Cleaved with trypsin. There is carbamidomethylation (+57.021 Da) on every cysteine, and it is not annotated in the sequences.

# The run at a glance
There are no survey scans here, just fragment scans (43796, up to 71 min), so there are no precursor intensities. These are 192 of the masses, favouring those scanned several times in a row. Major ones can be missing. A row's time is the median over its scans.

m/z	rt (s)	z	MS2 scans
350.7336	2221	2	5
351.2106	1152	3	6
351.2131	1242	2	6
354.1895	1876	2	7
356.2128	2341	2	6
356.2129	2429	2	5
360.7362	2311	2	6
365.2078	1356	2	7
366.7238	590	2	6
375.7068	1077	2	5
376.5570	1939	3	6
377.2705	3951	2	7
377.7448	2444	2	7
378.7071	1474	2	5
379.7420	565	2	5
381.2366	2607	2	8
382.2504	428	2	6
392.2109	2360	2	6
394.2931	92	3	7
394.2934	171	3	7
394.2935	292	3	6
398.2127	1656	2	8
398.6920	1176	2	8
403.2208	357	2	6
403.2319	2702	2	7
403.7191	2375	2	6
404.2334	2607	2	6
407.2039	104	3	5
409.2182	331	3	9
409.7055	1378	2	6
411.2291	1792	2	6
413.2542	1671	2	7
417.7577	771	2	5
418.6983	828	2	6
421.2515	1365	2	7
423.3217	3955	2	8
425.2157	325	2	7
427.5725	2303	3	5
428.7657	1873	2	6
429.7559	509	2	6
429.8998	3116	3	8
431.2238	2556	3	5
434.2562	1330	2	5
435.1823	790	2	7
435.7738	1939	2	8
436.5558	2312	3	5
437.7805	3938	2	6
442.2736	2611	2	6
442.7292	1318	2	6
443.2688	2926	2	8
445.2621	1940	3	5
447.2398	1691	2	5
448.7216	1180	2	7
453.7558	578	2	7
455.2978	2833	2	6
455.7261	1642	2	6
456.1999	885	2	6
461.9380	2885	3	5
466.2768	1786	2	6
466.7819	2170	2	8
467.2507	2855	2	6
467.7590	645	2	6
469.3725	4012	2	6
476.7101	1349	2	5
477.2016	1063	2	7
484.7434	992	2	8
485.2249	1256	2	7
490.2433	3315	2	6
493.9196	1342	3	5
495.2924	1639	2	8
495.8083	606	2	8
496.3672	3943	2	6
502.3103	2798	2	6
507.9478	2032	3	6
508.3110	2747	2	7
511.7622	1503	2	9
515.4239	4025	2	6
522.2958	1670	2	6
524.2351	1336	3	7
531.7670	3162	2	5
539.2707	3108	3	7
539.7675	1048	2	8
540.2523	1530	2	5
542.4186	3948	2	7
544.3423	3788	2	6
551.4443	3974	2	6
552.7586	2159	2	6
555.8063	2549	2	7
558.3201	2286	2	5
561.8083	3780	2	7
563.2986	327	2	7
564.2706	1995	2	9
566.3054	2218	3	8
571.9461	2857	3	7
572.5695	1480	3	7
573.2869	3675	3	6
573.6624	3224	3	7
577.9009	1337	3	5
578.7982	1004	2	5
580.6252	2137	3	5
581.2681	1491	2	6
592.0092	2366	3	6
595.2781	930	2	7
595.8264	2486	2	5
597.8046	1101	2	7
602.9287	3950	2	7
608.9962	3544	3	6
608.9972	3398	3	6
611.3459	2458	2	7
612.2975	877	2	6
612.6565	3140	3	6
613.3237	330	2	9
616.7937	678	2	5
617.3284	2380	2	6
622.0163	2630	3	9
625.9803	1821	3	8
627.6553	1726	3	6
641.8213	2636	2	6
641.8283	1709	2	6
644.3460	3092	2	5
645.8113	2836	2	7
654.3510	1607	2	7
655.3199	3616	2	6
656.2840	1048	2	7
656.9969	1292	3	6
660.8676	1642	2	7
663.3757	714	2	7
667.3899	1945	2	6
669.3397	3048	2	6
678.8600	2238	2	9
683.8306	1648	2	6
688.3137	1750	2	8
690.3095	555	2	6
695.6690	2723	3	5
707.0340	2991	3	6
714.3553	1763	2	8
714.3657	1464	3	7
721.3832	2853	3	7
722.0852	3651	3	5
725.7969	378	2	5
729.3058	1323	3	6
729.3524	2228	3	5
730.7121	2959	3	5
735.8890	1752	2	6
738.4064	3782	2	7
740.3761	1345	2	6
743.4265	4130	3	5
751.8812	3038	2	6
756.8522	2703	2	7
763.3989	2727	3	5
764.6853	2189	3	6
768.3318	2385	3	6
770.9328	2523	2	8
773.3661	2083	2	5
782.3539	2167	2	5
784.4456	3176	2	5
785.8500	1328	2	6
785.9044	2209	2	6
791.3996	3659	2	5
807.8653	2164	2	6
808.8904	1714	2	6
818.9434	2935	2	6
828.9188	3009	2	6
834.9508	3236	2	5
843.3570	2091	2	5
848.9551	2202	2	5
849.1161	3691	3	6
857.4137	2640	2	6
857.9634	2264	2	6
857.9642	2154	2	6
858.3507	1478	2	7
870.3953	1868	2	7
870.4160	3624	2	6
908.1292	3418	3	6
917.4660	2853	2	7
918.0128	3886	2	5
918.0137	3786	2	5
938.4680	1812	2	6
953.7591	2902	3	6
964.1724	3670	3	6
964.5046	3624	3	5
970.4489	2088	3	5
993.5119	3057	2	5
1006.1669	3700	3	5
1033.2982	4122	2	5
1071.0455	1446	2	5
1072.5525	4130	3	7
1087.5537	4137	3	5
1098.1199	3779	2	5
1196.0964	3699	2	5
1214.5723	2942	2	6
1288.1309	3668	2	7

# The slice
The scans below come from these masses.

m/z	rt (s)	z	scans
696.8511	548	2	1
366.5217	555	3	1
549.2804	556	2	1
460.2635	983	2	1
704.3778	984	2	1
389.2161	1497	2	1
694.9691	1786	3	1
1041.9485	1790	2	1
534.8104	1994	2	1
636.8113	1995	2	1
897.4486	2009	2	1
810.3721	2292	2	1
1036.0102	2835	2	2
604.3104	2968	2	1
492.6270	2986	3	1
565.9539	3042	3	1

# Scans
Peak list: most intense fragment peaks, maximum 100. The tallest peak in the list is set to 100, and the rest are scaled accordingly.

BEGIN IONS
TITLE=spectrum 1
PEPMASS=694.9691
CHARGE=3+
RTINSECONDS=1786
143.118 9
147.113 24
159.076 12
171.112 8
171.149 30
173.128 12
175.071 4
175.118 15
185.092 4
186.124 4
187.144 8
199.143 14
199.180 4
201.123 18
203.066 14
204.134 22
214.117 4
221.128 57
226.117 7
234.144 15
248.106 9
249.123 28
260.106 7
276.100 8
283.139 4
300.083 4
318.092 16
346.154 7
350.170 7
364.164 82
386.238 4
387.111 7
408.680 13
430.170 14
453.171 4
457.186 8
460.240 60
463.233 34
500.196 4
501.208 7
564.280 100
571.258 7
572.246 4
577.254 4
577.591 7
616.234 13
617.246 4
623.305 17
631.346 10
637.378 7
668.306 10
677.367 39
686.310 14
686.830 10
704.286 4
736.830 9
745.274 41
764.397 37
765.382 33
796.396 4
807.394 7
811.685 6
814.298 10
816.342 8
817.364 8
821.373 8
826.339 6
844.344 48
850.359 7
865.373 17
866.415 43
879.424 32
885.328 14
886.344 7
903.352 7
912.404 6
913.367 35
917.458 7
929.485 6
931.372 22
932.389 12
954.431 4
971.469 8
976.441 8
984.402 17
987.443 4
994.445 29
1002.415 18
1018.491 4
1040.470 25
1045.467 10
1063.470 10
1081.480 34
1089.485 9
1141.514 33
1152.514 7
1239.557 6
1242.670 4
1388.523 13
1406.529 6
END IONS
Candidate peptides:
1. YEHADEVSASDDSITVCGK (high)
Annotation:
y1 147.113
internal SA 159.076
internal SI-CO 173.128
internal SD-CO 175.071
y2-H2O 186.124
internal SI 201.123
internal SD 203.066
y2 204.134
internal VC 260.106
internal SDD-H2O 300.083
internal SDD 318.092
y3-H2O 346.154
y3 364.164
b3 430.170
internal EHAD 453.171
b8-H2O(2+) 457.186
y4 463.233
b4 501.208
y5 564.280
b5 616.234
y6 677.367
b6 745.274
y7 764.397
b7-H2O 826.339
b7 844.344
y8 879.424
b8-H2O 913.367
b8 931.372
y9-H2O 976.441
b9-H2O 984.402
y9 994.445
b9 1002.415
y10-H2O 1063.470
y10 1081.480
y11 1152.514
y12 1239.557
b13-H2O 1388.523
b13 1406.529

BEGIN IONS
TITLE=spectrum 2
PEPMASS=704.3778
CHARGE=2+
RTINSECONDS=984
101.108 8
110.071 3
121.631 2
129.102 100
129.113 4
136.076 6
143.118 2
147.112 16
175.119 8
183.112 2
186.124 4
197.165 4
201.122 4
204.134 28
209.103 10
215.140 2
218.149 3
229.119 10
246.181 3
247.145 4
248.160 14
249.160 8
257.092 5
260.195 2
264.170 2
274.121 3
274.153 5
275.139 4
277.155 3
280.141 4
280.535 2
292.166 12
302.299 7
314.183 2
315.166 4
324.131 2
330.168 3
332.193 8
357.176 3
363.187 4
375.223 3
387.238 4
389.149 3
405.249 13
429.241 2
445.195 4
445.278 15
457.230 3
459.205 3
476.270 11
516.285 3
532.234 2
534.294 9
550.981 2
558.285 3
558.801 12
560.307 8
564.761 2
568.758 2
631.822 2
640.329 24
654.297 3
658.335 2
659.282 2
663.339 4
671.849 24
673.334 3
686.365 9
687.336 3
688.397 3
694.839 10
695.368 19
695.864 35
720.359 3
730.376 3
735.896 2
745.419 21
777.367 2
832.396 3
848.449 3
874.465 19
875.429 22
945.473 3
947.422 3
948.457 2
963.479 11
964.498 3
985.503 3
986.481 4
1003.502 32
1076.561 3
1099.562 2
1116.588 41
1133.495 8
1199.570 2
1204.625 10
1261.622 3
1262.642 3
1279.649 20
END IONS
Candidate peptides: unidentified

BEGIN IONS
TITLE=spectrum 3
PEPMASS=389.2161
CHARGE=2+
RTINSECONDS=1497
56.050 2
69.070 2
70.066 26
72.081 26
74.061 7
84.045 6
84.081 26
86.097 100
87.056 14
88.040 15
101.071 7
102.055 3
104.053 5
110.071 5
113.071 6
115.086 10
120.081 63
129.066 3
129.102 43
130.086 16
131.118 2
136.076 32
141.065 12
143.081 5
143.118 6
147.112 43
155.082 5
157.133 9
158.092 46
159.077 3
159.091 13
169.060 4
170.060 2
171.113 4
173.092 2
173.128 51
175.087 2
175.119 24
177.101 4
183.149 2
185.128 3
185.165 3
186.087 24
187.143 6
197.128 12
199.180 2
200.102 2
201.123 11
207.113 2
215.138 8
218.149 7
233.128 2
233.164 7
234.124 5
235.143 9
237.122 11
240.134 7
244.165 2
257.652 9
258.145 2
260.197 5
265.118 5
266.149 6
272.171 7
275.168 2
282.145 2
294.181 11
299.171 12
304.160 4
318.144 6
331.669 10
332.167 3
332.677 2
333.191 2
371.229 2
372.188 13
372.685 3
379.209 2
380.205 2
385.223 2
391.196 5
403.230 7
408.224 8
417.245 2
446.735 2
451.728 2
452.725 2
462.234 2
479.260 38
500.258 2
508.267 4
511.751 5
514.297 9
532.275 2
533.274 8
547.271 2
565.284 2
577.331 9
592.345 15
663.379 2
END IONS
Candidate peptides:
1. NAIANFK (high)
Annotation:
imm. K-NH3 84.081
imm. L/I 86.097
a1 87.056
imm. F 120.081
y1-H2O 129.102
y1-NH3 130.086
y1 147.112
internal AI-CO 157.133
a2 158.092
b2-NH3 169.060
internal AI 185.128
b2 186.087
y4(2+) 240.134
b3-NH3 282.145
y2 294.181
b3 299.171
y3-NH3 391.196
y3 408.224
y4-NH3 462.234
y4 479.260
y5 592.345
y6 663.379

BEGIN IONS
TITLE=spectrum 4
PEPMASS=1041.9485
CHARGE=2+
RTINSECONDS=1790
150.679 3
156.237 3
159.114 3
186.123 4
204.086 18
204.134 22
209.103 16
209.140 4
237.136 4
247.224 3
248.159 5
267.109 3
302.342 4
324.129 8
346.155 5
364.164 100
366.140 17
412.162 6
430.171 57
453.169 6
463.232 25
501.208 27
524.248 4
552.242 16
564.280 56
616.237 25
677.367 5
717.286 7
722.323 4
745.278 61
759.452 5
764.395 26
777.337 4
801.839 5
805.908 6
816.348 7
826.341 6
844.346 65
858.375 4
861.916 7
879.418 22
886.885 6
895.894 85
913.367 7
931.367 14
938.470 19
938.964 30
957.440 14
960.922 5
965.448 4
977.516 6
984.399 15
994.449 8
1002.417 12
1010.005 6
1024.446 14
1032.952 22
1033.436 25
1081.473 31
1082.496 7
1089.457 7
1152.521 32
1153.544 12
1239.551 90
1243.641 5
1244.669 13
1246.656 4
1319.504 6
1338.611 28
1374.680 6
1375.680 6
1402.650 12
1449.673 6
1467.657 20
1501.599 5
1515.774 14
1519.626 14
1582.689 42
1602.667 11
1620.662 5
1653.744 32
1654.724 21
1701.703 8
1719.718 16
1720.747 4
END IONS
The same neutral mass as scan 1, in a different charge state and at about the same time. Recurring here: scan 1's y5, y6, y7, y8, y9, y10, y11 and y12.
Candidate peptides:
1. YEHADEVSASDDSITVCGK (high)
Annotation:
y2-H2O 186.123
y2 204.134
internal HA 209.103
internal EH 267.109
internal HAD 324.129
y3-H2O 346.155
y3 364.164
b3-H2O 412.162
b3 430.171
internal EHAD 453.169
y4 463.232
b4 501.208
y5 564.280
b5 616.237
y6 677.367
a6 717.286
b6 745.278
y7 764.395
b15-H2O(2+) 801.839
a7 816.348
b7-H2O 826.341
b7 844.346
y8 879.418
y17-H2O(2+) 886.885
y17(2+) 895.894
b8-H2O 913.367
b8 931.367
b9-H2O 984.399
y9 994.449
b9 1002.417
precursor-H2O(2+) 1032.952
precursor-NH3(2+) 1033.436
y10 1081.473
b10 1089.457
y11 1152.521
y12 1239.551
b12 1319.504
y13 1338.611
y14 1467.657
b14-H2O 1501.599
b14 1519.626
y15 1582.689
b15-H2O 1602.667
b15 1620.662
b16-H2O 1701.703
b16 1719.718

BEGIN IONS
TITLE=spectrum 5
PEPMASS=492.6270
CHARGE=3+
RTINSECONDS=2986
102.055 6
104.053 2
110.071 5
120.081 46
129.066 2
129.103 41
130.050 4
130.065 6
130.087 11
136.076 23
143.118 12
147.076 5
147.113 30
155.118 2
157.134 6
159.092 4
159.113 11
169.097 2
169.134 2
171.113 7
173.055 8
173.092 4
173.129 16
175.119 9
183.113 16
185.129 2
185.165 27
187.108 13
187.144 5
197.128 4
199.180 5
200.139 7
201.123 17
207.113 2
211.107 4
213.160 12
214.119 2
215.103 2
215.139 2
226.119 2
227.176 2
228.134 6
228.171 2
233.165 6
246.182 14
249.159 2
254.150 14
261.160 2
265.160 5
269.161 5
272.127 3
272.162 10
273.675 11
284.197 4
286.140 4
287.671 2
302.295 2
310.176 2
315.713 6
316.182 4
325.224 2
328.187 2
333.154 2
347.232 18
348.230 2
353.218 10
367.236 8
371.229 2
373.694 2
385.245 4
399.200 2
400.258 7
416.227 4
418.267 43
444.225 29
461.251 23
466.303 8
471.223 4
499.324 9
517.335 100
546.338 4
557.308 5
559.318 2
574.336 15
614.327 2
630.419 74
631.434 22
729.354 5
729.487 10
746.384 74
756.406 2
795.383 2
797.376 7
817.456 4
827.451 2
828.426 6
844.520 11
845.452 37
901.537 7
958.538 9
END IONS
Candidate peptides:
1. KFANIGDVIVATVK via the M+1 peak (high)
Annotation:
imm. F 120.081
y1-H2O 129.103
y1-NH3 130.087
internal IG-CO 143.118
y1 147.113
internal IG 171.113
internal GD 173.055
internal AT 173.092
internal VI-CO 185.165
internal DV-CO 187.108
internal NI-CO 200.139
y4-NH3(2+) 201.123
internal VI 213.160
internal DV 215.103
internal NI 228.134
y2-H2O 228.171
y2 246.182
internal VAT-H2O 254.150
internal VAT 272.162
internal IVA 284.197
internal IGD 286.140
b5(2+) 287.671
y6(2+) 315.713
b6(2+) 316.182
internal DVI 328.187
internal FAN 333.154
y3 347.232
internal VATV 371.229
b7(2+) 373.694
internal IVAT 385.245
y4-H2O 400.258
y4 418.267
b4-NH3 444.225
b4 461.251
y5-H2O 499.324
y5 517.335
a5 546.338
b5-NH3 557.308
b5 574.336
b6-NH3 614.327
y6 630.419
b7-NH3 729.354
y7 729.487
b7 746.384
a8 817.456
b8-NH3 828.426
y8 844.520
b8 845.452
y9 901.537
b9 958.538

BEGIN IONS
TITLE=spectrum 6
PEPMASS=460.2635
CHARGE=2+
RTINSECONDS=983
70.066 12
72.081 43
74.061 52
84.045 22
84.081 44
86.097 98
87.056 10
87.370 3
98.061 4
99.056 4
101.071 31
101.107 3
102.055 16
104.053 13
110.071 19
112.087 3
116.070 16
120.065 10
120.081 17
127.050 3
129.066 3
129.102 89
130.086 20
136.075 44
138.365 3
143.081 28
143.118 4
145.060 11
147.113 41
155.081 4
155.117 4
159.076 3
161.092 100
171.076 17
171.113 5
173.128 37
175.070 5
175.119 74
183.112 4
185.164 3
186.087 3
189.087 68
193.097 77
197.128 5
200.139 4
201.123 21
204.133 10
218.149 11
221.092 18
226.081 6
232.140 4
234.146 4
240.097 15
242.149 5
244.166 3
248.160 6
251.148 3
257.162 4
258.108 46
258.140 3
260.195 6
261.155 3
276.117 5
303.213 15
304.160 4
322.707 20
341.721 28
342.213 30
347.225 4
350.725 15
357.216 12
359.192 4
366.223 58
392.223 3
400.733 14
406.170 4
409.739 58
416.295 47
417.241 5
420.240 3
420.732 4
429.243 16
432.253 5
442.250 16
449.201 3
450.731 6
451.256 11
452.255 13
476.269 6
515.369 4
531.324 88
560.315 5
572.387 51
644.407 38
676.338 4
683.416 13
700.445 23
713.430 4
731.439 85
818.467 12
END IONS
Candidate peptides:
1. TSSIDLKR (high)
Annotation:
a1 74.061
imm. K-NH3 84.081
imm. L/I 86.097
imm. K 101.107
imm. R-NH3 112.087
a2 161.092
b2-H2O 171.076
internal SI-CO 173.128
internal SS 175.070
y1 175.119
internal SI-H2O 183.112
b2 189.087
internal SI 201.123
y4-H2O(2+) 257.162
b3-H2O 258.108
b3 276.117
y2 303.213
y5(2+) 322.707
y6-H2O(2+) 357.216
y6(2+) 366.223
y7-H2O(2+) 400.733
y7(2+) 409.739
y3 416.295
precursor-H2O(2+) 451.256
y4 531.324
y5 644.407
y6-H2O 713.430
y6 731.439
y7 818.467

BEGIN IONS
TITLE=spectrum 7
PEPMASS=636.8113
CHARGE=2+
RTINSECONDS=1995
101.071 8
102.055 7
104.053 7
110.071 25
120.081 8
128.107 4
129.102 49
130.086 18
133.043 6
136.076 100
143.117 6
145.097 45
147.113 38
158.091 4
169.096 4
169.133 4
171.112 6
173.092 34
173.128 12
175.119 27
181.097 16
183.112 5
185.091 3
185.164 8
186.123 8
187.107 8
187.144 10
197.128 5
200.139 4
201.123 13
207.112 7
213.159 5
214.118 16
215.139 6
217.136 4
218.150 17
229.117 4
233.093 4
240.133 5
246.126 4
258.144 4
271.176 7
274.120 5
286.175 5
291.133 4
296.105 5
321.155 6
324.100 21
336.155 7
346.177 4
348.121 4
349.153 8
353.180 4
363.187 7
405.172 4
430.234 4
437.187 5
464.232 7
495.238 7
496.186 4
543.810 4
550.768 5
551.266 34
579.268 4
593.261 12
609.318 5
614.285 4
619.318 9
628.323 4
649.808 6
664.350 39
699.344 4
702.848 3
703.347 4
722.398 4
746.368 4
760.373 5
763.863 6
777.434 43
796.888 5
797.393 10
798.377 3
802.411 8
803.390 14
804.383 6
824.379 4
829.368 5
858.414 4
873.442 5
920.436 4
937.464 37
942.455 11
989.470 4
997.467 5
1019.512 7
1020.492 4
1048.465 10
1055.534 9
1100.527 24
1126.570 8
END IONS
Candidate peptides:
1. TAYCIISTSEK (high)
Annotation:
imm. E 102.055
y1-H2O 129.102
y1-NH3 130.086
imm. C(cam) 133.043
imm. Y 136.076
a2 145.097
y1 147.113
b2 173.092
internal IS-CO 173.128
internal IS-H2O 183.112
internal IS 201.123
internal CI-CO 246.126
y2-H2O 258.144
internal CI 274.120
internal YC-CO 296.105
internal YC 324.100
b3 336.155
y3 363.187
internal YCI 437.187
y4 464.232
b4 496.186
y9(2+) 550.768
y5 551.266
y6 664.350
y7 777.434
y8-NH3 920.436
y8 937.464
b9 997.467
y9 1100.527

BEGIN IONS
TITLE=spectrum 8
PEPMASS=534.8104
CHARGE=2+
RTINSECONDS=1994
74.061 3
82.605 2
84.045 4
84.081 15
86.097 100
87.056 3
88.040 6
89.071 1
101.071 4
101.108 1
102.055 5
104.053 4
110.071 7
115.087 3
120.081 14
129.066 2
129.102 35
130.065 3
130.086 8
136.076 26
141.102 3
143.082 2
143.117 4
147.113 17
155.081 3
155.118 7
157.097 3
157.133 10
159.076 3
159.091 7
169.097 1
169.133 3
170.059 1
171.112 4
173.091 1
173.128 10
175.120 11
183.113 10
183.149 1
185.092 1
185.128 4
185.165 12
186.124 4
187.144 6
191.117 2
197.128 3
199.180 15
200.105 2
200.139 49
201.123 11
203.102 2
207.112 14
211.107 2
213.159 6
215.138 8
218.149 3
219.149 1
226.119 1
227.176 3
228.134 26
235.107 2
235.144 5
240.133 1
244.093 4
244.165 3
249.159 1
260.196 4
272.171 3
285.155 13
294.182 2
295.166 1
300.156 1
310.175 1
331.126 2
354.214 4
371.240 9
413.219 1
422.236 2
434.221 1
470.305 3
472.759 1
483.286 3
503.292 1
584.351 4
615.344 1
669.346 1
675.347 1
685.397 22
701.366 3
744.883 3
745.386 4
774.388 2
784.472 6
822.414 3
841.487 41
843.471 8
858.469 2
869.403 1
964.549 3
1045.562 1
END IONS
Candidate peptides:
1. NLGVTNVPVR (high)
Annotation:
imm. T 74.061
imm. L/I 86.097
a1 87.056
internal GV-CO 129.102
internal LG-CO 143.117
internal GV 157.097
internal VP-CO 169.133
internal LG 171.112
internal VT-CO 173.128
y1 175.120
internal VT-H2O 183.113
internal VP 197.128
a2 200.139
internal VT 201.123
b2-NH3 211.107
b2 228.134
b3 285.155
y3-NH3 354.214
y3 371.240
y4 470.305
y5 584.351
y6 685.397
y7 784.472
y8 841.487

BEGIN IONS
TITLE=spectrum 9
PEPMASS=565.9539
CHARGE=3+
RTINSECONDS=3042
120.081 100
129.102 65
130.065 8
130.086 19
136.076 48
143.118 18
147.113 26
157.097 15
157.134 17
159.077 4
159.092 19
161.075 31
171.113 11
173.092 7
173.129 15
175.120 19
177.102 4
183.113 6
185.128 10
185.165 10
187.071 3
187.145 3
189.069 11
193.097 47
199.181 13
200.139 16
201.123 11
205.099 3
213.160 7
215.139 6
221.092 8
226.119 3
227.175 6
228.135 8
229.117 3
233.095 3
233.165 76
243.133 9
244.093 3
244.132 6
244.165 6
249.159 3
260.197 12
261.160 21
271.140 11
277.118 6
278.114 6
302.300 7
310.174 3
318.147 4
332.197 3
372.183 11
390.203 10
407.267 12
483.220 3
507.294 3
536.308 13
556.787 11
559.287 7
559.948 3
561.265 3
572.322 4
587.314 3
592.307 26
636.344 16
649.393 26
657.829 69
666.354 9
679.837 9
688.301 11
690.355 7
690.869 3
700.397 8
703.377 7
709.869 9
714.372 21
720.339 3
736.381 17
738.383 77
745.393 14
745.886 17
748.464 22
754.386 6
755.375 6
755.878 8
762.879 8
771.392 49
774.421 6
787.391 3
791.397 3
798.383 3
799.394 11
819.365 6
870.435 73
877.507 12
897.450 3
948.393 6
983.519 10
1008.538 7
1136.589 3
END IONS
Candidate peptides:
1. GMQDKQMEVLEFIK (high)
Annotation:
imm. F 120.081
y1-H2O 129.102
y1-NH3 130.086
y1 147.113
a2 161.075
b2 189.069
y2 260.197
internal LEF 390.203
y3 407.267
y4 536.308
precursor-H2O(3+) 559.948
y5 649.393
b6 688.301
y11(2+) 690.355
y12-H2O(2+) 745.393
y12-NH3(2+) 745.886
y6 748.464
y12(2+) 754.386
b7 819.365
y7 877.507
b8 948.393
y8 1008.538
y9 1136.589

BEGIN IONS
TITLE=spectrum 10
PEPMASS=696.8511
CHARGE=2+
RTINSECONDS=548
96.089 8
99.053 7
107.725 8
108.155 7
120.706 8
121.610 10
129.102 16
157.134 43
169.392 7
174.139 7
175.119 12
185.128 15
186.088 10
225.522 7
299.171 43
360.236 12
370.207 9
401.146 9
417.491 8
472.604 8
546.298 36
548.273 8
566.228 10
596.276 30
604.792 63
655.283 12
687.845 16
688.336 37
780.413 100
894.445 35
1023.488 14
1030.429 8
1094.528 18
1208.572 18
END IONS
Candidate peptides:
1. AINAENPHGEKGR (high)
Annotation:
a2 157.134
y1 175.119
b2 185.128
internal NA 186.088
b3 299.171
y3 360.236
b4 370.207
y5 546.298
b6-NH3 596.276
y11(2+) 604.792
precursor-H2O(2+) 687.845
precursor-NH3(2+) 688.336
y7 780.413
y8 894.445
y9 1023.488
y10 1094.528
y11 1208.572

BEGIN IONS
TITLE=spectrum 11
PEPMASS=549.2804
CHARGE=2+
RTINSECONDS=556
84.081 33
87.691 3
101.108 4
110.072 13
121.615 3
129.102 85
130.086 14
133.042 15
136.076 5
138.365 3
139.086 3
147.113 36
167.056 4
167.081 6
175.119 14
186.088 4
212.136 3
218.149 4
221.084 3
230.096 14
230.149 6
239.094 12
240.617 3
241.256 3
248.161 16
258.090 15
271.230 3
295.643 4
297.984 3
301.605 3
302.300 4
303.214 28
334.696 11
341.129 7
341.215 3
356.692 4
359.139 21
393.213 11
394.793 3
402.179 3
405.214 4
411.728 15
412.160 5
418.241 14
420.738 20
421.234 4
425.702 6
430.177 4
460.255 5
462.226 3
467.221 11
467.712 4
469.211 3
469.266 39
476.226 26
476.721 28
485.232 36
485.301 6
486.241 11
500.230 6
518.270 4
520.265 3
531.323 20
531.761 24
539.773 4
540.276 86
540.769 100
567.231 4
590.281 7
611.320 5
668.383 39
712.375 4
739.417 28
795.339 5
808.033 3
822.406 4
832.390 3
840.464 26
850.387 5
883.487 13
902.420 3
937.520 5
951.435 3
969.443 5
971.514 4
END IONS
Candidate peptides:
1. CPTAHIDRK (high)
Annotation:
imm. K-NH3 84.081
imm. K 101.108
imm. H 110.072
y1-H2O 129.102
y1-NH3 130.086
a1 133.042
y1 147.113
a2 230.096
b2 258.090
y2 303.214
y5(2+) 334.696
b3-H2O 341.129
b3 359.139
a4 402.179
y7-H2O(2+) 411.728
b4-H2O 412.160
y3 418.241
y7(2+) 420.738
b4 430.177
y8-H2O(2+) 460.255
b8-H2O(2+) 467.221
b8-NH3(2+) 467.712
y8(2+) 469.266
b8(2+) 476.226
y4 531.323
precursor-H2O(2+) 540.276
precursor-NH3(2+) 540.769
b5 567.231
y5 668.383
y6 739.417
b7 795.339
y7 840.464
y8 937.520
b8 951.435

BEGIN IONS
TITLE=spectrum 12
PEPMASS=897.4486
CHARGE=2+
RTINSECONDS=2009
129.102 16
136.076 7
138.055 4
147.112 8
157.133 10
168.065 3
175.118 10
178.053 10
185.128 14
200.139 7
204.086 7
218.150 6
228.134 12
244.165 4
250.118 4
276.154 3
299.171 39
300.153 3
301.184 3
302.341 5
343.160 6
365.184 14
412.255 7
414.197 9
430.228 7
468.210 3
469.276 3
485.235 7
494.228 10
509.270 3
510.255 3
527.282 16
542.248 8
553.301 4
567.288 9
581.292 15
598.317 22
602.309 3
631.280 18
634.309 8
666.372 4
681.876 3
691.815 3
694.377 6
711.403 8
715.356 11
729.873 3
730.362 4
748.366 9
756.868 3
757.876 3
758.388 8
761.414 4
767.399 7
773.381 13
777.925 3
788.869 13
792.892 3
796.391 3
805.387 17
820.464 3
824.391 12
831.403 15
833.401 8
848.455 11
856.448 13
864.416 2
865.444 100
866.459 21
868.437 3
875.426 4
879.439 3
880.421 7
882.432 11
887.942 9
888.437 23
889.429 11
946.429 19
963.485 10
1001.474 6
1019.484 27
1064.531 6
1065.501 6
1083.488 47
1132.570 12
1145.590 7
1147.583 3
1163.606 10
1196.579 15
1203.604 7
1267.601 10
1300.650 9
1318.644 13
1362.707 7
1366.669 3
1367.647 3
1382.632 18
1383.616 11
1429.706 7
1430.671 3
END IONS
Candidate peptides: unknown

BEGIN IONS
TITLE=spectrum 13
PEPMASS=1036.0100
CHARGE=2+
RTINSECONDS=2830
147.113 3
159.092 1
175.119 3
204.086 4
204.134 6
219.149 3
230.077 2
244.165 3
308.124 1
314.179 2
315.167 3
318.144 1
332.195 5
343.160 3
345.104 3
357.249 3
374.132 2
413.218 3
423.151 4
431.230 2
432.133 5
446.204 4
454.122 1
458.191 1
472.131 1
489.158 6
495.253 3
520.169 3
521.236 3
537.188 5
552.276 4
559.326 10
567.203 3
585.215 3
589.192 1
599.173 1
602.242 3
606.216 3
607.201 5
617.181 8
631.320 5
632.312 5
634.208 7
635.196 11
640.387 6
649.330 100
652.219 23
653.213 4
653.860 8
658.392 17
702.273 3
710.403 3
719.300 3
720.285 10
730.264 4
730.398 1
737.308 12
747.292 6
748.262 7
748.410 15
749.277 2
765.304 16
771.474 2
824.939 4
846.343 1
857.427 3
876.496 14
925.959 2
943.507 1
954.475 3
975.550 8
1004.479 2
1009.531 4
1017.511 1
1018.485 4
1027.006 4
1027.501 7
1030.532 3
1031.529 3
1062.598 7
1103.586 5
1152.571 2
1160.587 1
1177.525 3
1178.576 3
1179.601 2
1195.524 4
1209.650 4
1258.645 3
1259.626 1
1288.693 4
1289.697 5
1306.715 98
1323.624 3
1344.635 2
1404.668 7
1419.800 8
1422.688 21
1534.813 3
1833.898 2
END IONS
Candidate peptides: no reliable match

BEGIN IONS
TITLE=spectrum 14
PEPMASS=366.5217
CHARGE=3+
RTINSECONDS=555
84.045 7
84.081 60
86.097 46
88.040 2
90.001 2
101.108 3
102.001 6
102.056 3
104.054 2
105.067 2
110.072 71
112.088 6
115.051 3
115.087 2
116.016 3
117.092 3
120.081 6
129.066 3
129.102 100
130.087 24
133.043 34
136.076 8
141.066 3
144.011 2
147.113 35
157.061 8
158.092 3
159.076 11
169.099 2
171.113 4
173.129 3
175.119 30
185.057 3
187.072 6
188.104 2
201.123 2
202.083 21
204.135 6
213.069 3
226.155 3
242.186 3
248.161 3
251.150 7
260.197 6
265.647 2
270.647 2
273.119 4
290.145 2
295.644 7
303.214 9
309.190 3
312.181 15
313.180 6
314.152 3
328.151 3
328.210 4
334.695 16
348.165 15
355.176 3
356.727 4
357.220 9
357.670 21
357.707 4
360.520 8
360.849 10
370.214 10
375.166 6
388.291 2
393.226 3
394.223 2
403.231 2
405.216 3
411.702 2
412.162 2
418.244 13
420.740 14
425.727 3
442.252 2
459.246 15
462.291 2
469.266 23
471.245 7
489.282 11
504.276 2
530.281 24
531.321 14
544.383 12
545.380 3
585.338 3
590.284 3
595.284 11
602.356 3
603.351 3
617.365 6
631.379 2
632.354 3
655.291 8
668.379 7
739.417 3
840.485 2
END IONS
Same neutral mass as scan 11, at another charge and at about the same time. Recurring here: scan 11's y2, y3, y4, y5, y5(2+), y6, y7(2+) and y8(2+).
Candidate peptides:
1. CPTAHIDRK (high)
Annotation:
imm. K-NH3 84.081
imm. L/I 86.097
imm. D 88.040
imm. K 101.108
imm. H 110.072
imm. R-NH3 112.088
y1-H2O 129.102
y1-NH3 130.087
a1 133.043
y1 147.113
y2 303.214
y8(3+) 313.180
y5(2+) 334.695
precursor-H2O(3+) 360.520
precursor-NH3(3+) 360.849
y6(2+) 370.214
b4-H2O 412.162
y3 418.244
y7(2+) 420.740
y8(2+) 469.266
y4 531.321
y5 668.379
y6 739.417
y7 840.485

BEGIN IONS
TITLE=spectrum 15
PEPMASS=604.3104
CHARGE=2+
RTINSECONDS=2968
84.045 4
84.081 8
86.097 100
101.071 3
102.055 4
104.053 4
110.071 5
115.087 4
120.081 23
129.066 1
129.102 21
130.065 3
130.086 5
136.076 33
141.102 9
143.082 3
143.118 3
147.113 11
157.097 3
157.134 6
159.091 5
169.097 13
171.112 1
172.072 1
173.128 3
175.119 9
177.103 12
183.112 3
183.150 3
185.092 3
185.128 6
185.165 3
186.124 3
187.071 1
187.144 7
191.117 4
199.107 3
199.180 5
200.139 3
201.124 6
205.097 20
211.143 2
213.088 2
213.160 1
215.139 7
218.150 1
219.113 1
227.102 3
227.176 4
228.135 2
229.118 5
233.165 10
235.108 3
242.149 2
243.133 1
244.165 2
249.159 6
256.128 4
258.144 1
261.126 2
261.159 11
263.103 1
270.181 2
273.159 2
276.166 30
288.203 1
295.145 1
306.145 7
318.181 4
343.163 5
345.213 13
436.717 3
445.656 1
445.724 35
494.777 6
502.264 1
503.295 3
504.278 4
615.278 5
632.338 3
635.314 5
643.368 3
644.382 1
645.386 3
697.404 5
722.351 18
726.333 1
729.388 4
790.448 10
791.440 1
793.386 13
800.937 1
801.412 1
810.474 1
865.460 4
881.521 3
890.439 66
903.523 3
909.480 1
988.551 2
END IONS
Candidate peptides:
1. GFIPASMIDTR (high)
Annotation:
imm. L/I 86.097
imm. M 104.053
imm. F 120.081
internal PA-CO 141.102
internal PA 169.097
y1 175.119
a2 177.103
internal IP-CO 183.150
internal ID-CO 201.124
b2 205.097
internal IP 211.143
internal ID 229.118
internal FI-CO 233.165
internal PAS 256.128
internal FI 261.159
y2 276.166
b3 318.181
y8-H2O(2+) 436.717
y8(2+) 445.724
y9(2+) 502.264
y4 504.278
internal PASMID 615.278
y5 635.314
y6 722.351
y7 793.386
y8 890.439

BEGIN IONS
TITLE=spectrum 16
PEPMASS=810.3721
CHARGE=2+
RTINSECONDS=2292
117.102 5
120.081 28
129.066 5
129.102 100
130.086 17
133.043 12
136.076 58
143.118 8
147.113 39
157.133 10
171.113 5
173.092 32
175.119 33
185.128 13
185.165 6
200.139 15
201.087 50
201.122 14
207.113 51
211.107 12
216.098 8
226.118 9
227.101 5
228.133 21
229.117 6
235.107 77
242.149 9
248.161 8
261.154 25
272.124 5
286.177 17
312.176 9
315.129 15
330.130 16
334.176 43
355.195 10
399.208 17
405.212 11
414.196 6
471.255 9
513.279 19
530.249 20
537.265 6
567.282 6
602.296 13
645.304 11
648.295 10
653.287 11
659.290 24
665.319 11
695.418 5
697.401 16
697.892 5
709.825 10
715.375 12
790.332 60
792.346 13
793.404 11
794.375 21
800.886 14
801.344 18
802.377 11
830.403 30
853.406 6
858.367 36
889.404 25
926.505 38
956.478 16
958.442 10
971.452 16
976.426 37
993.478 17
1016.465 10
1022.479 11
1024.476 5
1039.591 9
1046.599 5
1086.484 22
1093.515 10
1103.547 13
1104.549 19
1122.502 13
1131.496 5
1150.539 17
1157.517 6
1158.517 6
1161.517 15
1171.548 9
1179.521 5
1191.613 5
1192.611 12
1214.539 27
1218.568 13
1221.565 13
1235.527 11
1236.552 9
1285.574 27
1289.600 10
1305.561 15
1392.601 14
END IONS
Candidate peptides:
1. AEEADFYKQFENK via the M+1 peak (high)
Annotation:
imm. F 120.081
y1-H2O 129.102
y1-NH3 130.086
imm. Y 136.076
y1 147.113
a2 173.092
b2 201.087
y2 261.154
b3 330.130
y4 537.265
y10(2+) 645.304
y5-NH3 648.295
y5 665.319
y11(2+) 709.825
y6 793.404
precursor-NH3(2+) 801.344
y7 956.478
y8 1103.547
y8 M+1 1104.549
y9 1218.568
y10 1289.600

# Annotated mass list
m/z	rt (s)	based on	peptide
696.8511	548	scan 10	AINAENPHGEKGR
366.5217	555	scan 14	CPTAHIDRK
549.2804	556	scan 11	CPTAHIDRK
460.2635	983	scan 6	TSSIDLKR
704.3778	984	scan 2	not assigned
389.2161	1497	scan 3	NAIANFK
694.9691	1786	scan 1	YEHADEVSASDDSITVCGK
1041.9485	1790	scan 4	YEHADEVSASDDSITVCGK
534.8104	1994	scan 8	NLGVTNVPVR
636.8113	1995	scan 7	TAYCIISTSEK
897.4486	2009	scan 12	not assigned
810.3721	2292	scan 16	AEEADFYKQFENK via the M+1 peak
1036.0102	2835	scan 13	not assigned
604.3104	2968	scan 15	GFIPASMIDTR
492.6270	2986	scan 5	KFANIGDVIVATVK via the M+1 peak
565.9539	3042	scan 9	GMQDKQMEVLEFIK